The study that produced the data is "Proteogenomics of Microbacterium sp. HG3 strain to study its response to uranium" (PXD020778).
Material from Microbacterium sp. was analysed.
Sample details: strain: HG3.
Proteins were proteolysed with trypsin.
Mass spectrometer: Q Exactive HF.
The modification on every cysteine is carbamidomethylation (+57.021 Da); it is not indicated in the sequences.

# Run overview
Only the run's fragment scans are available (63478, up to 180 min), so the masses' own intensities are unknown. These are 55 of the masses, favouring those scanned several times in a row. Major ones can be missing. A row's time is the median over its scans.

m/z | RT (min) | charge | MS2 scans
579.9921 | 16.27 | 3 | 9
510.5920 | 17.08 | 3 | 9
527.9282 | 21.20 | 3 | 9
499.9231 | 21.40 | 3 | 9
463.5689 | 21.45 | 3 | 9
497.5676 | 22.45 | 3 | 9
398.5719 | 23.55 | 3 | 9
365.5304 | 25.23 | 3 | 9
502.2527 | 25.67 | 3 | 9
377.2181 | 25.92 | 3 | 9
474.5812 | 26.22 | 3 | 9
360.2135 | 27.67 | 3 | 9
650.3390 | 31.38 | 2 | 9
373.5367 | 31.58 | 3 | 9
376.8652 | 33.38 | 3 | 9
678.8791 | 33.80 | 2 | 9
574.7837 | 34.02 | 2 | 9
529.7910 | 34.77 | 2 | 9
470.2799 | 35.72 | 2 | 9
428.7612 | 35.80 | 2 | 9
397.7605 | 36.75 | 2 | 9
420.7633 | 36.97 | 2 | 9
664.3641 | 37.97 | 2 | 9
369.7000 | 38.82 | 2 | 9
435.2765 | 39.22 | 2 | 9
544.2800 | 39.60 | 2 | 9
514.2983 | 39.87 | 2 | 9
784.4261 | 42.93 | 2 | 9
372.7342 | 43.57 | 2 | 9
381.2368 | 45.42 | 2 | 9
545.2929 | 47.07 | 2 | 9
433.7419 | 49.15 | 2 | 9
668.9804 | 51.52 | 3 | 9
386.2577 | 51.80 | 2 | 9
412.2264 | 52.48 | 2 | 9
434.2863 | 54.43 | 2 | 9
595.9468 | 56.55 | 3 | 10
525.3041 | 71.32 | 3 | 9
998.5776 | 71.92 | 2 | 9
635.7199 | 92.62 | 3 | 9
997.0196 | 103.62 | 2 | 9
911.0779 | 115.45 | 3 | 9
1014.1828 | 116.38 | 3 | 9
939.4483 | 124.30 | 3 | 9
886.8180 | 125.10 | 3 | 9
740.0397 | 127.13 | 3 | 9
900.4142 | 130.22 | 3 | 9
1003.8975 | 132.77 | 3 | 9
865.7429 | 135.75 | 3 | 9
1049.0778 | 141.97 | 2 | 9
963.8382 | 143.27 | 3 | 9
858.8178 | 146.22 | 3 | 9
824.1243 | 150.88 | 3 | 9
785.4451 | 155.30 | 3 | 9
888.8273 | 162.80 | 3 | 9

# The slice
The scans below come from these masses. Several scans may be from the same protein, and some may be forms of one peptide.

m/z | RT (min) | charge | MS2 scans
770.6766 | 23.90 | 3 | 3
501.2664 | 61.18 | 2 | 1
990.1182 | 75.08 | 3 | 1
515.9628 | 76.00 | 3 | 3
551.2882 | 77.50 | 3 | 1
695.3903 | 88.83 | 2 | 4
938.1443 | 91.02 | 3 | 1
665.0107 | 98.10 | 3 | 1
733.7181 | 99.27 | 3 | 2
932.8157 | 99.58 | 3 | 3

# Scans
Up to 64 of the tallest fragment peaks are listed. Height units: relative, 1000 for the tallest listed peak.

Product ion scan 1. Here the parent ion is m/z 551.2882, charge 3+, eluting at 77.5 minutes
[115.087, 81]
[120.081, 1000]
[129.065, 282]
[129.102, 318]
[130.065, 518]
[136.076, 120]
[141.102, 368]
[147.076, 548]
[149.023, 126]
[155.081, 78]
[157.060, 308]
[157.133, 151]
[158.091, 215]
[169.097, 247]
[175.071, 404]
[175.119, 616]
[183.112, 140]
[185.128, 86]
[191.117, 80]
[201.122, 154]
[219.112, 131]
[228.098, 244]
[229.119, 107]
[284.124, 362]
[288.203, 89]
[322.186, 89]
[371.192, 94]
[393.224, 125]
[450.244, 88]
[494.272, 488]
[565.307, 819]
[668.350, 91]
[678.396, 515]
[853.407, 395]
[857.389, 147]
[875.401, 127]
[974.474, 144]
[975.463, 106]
Top hit: SSAADRWTVLATAFR
Probability correct: 0.99
Peaks accounted for: 120.081 Imm-F, 147.076 a2+, 157.060 b2-H2O+, 157.133 int LA-CO, 158.091 y1-NH3+, 175.071 b2+, 175.119 y1+, 183.112 int TV-H2O, 185.128 int LA, 191.117 int AF-CO, 201.122 int TV, 219.112 int AF, 228.098 b3-H2O+, 322.186 y2+, 393.224 y3+, 494.272 y4+, 565.307 y5+, 678.396 y6+, 857.389 b8-H2O+, 875.401 b8+, 974.474 b9+

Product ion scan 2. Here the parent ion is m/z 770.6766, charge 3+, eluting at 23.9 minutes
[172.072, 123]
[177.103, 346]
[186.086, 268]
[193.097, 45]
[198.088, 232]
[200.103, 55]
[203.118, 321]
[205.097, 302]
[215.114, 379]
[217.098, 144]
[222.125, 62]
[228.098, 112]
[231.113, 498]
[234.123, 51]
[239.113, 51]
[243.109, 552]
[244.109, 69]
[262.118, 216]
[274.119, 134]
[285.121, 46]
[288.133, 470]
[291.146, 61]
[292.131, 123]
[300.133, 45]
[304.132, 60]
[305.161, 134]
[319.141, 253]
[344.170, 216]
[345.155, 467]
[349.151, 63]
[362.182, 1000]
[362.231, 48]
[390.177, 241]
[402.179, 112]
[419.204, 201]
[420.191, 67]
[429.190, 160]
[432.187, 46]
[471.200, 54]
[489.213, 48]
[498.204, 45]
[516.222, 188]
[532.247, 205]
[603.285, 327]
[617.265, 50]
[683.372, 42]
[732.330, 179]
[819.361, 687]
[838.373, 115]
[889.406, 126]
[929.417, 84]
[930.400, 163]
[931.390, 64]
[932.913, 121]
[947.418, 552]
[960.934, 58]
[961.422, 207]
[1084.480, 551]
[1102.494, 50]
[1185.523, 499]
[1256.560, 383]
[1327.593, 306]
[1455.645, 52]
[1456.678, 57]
Top hit: GAGGFGSTGYQAATHQSEAGRAND
Probability correct: 0.99
Peaks accounted for: 177.103 int GF-CO, 186.086 b3+, 200.103 int QA, 205.097 int GF, 215.114 a4+, 239.113 int TH, 243.109 b4+, 262.118 int GGF, 292.131 int YQ, 319.141 int GGFG, 349.151 int GYQ, 362.182 a5+, 390.177 b5+, 420.191 int GYQA, 429.190 b6-H2O+, 516.222 b7-H2O+, 532.247 y5+, 603.285 y6+, 617.265 b8-H2O+, 732.330 y7+, 819.361 y8+, 838.373 y16++, 929.417 y9-H2O+, 930.400 y9-NH3+, 947.418 y9+, 960.934 y19++, 1084.480 y10+, 1185.523 y11+, 1256.560 y12+, 1327.593 y13+, 1455.645 y14+

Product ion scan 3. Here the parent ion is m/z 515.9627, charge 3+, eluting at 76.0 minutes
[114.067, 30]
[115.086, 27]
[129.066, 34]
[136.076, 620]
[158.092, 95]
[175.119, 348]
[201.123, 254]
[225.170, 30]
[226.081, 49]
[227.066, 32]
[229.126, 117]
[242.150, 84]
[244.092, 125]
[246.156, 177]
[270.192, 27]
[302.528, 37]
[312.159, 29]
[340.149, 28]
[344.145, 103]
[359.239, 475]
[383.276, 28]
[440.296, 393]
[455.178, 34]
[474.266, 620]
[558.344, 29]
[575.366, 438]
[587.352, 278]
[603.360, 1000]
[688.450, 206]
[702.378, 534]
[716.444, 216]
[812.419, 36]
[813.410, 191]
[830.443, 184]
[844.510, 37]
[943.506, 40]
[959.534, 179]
Top hit: RLLGYLQDIDIAR
Probability correct: 0.99
Protein: 30S ribosomal protein S15 (rpsO, A0ACD4B244, Microbacterium maritypicum)
Peaks accounted for: 136.076 Imm-Y, 158.092 y1-NH3+, 175.119 y1+, 242.150 int LQ, 244.092 int QD, 246.156 y2+, 270.192 b2+, 344.145 int DID, 359.239 y3+, 383.276 b3+, 440.296 b4+, 474.266 y4+, 575.366 a5+, 587.352 y5+, 603.360 b5+, 688.450 a6+, 702.378 y6+, 716.444 b6+, 812.419 y7-H2O+, 813.410 y7-NH3+, 830.443 y7+, 844.510 b7+, 959.534 b8+

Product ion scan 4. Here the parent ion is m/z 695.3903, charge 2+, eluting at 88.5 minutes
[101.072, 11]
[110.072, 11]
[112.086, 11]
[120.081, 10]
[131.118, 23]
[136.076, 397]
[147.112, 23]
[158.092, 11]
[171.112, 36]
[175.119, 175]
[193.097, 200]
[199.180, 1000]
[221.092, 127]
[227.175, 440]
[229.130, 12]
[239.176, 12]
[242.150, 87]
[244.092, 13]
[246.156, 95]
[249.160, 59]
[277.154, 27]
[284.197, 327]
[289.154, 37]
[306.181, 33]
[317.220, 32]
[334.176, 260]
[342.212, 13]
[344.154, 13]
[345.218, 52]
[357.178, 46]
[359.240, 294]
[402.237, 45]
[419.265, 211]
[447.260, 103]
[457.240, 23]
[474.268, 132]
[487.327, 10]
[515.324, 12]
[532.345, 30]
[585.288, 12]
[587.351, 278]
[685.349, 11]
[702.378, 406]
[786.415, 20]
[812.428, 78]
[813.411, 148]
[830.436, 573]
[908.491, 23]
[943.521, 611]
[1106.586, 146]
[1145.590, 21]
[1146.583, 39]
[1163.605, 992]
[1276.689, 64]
Against scan 3, this peptide measures about 156.10 Da lighter. Shared peaks include scan 3's y1+, y2+, y3+, y4+, y5+, y6+ and y7+. Shifted by that mass: that scan's b3+ to 227.175 (b2+ here), b4+ to 284.197 (b3+ here), b5+ to 447.260 (b4+ here).
Top hit: LLGYLQDIDIAR
Probability correct: 0.99
Protein: 30S ribosomal protein S15 (rpsO, A0ACD4B244, Microbacterium maritypicum)
Peaks accounted for: 101.072 Imm-Q, 112.086 Imm-R-NH3, 136.076 Imm-Y, 158.092 y1-NH3+, 171.112 int LG, 175.119 y1+, 193.097 int GY-CO, 199.180 a2+, 221.092 int GY, 227.175 b2+, 229.130 y2-NH3+, 242.150 int LQ, 244.092 int QD, 246.156 y2+, 249.160 int YL-CO, 277.154 int YL, 284.197 b3+, 334.176 int LGY, 342.212 y3-NH3+, 357.178 int LQD, 359.240 y3+, 419.265 a4+, 447.260 b4+, 457.240 y4-NH3+, 474.268 y4+, 587.351 y5+, 685.349 y6-NH3+, 702.378 y6+, 812.428 y7-H2O+, 813.411 y7-NH3+, 830.436 y7+, 943.521 y8+, 1106.586 y9+, 1145.590 y10-H2O+, 1146.583 y10-NH3+, 1163.605 y10+, 1276.689 y11+

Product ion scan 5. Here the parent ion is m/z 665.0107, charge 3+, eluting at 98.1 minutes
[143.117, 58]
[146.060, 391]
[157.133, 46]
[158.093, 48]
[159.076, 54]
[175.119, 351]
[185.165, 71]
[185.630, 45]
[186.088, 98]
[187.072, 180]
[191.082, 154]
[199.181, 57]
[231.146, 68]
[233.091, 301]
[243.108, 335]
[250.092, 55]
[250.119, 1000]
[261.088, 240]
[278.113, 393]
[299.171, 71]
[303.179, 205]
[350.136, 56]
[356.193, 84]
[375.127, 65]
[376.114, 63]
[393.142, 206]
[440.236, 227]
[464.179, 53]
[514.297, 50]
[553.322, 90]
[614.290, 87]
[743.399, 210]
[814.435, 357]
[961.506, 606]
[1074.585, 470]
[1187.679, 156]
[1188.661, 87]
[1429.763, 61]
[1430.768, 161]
Top hit: GQGGAGAQRTGAPAARPQGAGR as its M+1 isotope
Probability correct: 0.25
Protein: DEAD/DEAH box helicase (NS220_05080, A0A147EZ99, Microbacterium testaceum), if the peptide is right
Peaks accounted for: 158.093 a2+, 175.119 y1+, 186.088 b2+, 243.108 b3+, 303.179 y3+

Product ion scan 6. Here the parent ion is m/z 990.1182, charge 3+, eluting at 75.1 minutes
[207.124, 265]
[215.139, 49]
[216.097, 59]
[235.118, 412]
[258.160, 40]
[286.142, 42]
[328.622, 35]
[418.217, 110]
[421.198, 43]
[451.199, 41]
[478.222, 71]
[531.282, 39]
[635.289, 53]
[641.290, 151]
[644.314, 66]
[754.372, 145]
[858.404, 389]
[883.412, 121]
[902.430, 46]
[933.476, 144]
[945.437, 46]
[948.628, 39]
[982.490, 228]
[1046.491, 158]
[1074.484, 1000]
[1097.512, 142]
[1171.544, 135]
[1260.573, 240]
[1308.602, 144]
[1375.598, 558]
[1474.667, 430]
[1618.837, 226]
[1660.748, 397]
Top hit: RFNPEVDSEPHWVDYDVELYSTDR
Probability correct: 0.99
Peaks accounted for: 207.124 int PH-CO, 235.118 int PH, 418.217 b3+, 421.198 b7-NH3++, 478.222 y4+, 635.289 int PHWVD, 641.290 y5+, 644.314 b5+, 754.372 y6+, 858.404 b7+, 883.412 y7+, 945.437 b8+, 982.490 y8+, 1046.491 a9+, 1074.484 b9+, 1097.512 y9+, 1171.544 b10+, 1260.573 y10+, 1308.602 b11+, 1375.598 y11+, 1474.667 y12+, 1660.748 y13+

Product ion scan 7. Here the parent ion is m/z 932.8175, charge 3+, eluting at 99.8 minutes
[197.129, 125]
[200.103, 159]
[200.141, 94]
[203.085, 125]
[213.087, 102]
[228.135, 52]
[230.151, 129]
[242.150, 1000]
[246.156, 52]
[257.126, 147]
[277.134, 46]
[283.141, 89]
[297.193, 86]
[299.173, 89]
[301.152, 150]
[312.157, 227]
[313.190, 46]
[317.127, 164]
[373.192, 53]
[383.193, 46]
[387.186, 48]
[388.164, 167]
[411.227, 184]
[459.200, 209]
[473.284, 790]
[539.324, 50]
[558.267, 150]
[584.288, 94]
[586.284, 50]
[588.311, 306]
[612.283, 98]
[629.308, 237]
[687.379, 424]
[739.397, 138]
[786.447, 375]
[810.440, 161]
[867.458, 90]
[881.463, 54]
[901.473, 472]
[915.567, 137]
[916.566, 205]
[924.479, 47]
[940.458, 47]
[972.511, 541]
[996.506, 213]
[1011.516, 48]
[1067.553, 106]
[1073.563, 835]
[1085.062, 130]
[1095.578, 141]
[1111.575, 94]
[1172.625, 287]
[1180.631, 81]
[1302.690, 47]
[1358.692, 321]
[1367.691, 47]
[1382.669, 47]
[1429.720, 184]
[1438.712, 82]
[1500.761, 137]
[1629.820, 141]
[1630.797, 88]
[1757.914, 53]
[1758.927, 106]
Top hit: AVAMGQAPDVVKEAAGEVTADVVDGGLAR
Probability correct: 0.90
Peaks accounted for: 203.085 int AM, 213.087 int PD, 228.135 int GGL, 242.150 b3+, 246.156 y2+, 257.126 int GQA, 299.173 int GGLA, 312.157 int PDV, 317.127 int MGQ, 373.192 b4+, 383.193 int APDV, 387.186 int GEVT, 388.164 int AMGQ, 411.227 int PDVV, 473.284 y5+, 558.267 b6+, 588.311 y6+, 612.283 b7-NH3+, 629.308 b7+, 687.379 y7+, 786.447 y8+, 901.473 y9+, 940.458 b10+, 972.511 y10+, 1073.563 y11+, 1111.575 y23-NH3++, 1172.625 y12+, 1358.692 y14+, 1367.691 b14+, 1429.720 y15+, 1500.761 y16+, 1629.820 y17+, 1757.914 y18+, 1758.927 y18+ 13C
Probable second peptide in the scan: AGATKPNEEIVAQGLEAAKPFIAQLVK [z=3] - 200.103 b3+, 301.152 b4+, 915.567 y8+, 1011.516 b10+

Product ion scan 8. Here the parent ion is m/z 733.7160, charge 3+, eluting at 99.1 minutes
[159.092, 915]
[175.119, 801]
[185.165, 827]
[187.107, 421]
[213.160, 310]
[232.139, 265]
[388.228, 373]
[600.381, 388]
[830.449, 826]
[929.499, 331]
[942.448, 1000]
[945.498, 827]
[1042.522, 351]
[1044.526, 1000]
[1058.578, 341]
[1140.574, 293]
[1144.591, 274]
Top hit: ERLDGQWGIVDVDDVIAAAR as its M+1 isotope
Probability correct: 0.90
Peaks accounted for: 159.092 Imm-W, 175.119 y1+, 185.165 int IV-CO, 213.160 int IV, 388.228 y4+, 600.381 y6+, 929.499 y9+, 942.448 b8+, 1044.526 y10+

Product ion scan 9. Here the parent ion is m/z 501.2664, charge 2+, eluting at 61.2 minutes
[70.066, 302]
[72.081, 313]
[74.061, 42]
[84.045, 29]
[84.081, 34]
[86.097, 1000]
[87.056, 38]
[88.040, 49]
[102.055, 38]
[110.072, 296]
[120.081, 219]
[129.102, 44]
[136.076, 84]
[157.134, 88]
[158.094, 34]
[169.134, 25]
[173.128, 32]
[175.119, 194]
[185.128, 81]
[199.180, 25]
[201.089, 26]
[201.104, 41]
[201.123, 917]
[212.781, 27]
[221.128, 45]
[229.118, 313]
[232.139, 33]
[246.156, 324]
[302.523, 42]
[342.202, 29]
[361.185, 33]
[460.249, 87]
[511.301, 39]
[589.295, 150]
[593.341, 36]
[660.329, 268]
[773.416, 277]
Top hit: DILAEVDAR
Probability correct: 0.65
Also possible: DLLAEVDAR (prob. 0.30)
Protein: Uncharacterized protein (NMQ05_08750, A0ACD4BAF7, Microbacterium maritypicum)
Peaks accounted for under the best match: 72.081 Imm-V, 84.045 Imm-E-H2O, 86.097 Imm-L/I, 88.040 a1+, 102.055 Imm-E, 157.134 int LA-CO, 158.094 y1-NH3+, 175.119 y1+, 185.128 int LA, 201.089 int AE, 201.123 a2+, 229.118 b2+, 246.156 y2+, 342.202 b3+, 361.185 y3+, 460.249 y4+, 589.295 y5+, 660.329 y6+, 773.416 y7+

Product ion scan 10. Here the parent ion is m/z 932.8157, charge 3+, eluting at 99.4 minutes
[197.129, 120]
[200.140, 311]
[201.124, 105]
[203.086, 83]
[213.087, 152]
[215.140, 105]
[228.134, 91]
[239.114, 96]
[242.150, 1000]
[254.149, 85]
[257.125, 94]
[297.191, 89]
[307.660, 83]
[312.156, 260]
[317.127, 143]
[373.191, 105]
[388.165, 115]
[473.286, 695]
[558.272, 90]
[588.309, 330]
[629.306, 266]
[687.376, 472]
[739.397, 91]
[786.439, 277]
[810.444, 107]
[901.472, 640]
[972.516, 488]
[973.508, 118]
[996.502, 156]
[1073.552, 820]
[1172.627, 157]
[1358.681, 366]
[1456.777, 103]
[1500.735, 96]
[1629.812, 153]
The same precursor as scan 7 and at about the same time. Recurring here: that scan's y7+, y8+, y9+, y10+, y11+, y12+, y14+ and y17+.
Top hit: AVAMGQAPDVVKEAAGEVTADVVDGGLAR
Probability correct: 0.99
Peaks accounted for: 201.124 int VT, 203.086 int AM, 213.087 int PD, 228.134 int GGL, 242.150 b3+, 257.125 int GQA, 312.156 int PDV, 317.127 int MGQ, 373.191 b4+, 388.165 int AMGQ, 473.286 y5+, 558.272 b6+, 588.309 y6+, 629.306 b7+, 687.376 y7+, 786.439 y8+, 901.472 y9+, 972.516 y10+, 1073.552 y11+, 1172.627 y12+, 1358.681 y14+, 1629.812 y17+

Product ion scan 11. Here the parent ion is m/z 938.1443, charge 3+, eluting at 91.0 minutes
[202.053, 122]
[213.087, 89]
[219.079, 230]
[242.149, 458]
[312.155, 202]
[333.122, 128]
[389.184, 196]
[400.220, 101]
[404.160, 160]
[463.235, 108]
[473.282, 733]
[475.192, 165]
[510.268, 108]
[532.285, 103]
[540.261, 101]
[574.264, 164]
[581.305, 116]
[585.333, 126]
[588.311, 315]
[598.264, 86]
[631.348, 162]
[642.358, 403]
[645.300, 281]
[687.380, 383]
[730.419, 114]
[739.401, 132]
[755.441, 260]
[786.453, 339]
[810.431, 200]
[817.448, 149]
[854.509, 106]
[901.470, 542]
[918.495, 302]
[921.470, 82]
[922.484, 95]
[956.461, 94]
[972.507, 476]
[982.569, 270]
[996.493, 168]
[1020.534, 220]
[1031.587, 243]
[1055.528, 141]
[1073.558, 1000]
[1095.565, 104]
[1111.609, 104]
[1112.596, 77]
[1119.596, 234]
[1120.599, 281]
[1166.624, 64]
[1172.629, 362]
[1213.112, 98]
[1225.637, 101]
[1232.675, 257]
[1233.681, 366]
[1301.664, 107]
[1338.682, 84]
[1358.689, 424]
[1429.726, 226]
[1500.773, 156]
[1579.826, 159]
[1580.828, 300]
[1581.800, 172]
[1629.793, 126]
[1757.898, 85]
Relative to scan 7, this peptide measures about 15.98 Da heavier. The peaks in common include scan 7's y10+, y11+, y12+, y14+, y15+, y16+, y17+ and y18+. Shifted by that mass: that scan's b7+ to 645.300, b10+ to 956.461.
Top hit: AVAM[+15.9949]GQAPDVVKEAAGEVTADVVDGGLAR
Probability correct: 0.99
Peaks accounted for: 213.087 int PD, 219.079 int AM[+15.9949], 242.149 b3+, 312.155 int PDV, 333.122 int M[+15.9949]GQ, 389.184 b4+, 400.220 int KEAA, 404.160 int AM[+15.9949]GQ, 473.282 y5+, 510.268 b6-CH4SO+, 574.264 b6+, 581.305 b7-CH4SO+, 588.311 y6+, 645.300 b7+, 687.380 y7+, 786.453 y8+, 901.470 y9+, 956.461 b10+, 972.507 y10+, 1055.528 b11+, 1073.558 y11+, 1172.629 y12+, 1301.664 y13+, 1358.689 y14+, 1429.726 y15+, 1500.773 y16+, 1629.793 y17+, 1757.898 y18+
Probable second peptide in the scan: LQLRPDAQMEGVSADAVLTSVVQQTR [z=3] - 532.285 y4+, 631.348 y5+, 730.419 y6+, 817.448 y7+, 918.495 y8+, 1031.587 y9+, 1338.682 b12+

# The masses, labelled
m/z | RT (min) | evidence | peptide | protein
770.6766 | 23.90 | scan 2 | GAGGFGSTGYQAATHQSEAGRAND | -
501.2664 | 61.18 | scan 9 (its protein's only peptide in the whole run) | DILAEVDAR (I or L uncertain) | Uncharacterized protein (A0ACD4BAF7) (rests on one peptide)
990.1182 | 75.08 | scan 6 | RFNPEVDSEPHWVDYDVELYSTDR | -
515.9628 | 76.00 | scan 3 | RLLGYLQDIDIAR | rpsO
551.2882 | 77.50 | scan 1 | SSAADRWTVLATAFR | -
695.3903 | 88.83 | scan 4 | LLGYLQDIDIAR | rpsO
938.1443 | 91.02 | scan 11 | AVAM[+15.9949]GQAPDVVKEAAGEVTADVVDGGLAR | -
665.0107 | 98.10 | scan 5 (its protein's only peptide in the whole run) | GQGGAGAQRTGAPAARPQGAGR as its M+1 isotope (only a guess) | DEAD/DEAH box helicase (A0A147EZ99), if the peptide is right (rests on one peptide)
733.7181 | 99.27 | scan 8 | ERLDGQWGIVDVDDVIAAAR as its M+1 isotope | -
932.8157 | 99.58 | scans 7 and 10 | AVAMGQAPDVVKEAAGEVTADVVDGGLAR | -

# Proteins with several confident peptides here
- Scans 3 and 4: 2 peptides of 30S ribosomal protein S15 (rpsO, A0ACD4B244, Microbacterium maritypicum). These scans cover residues 65-77 of its 89 residues.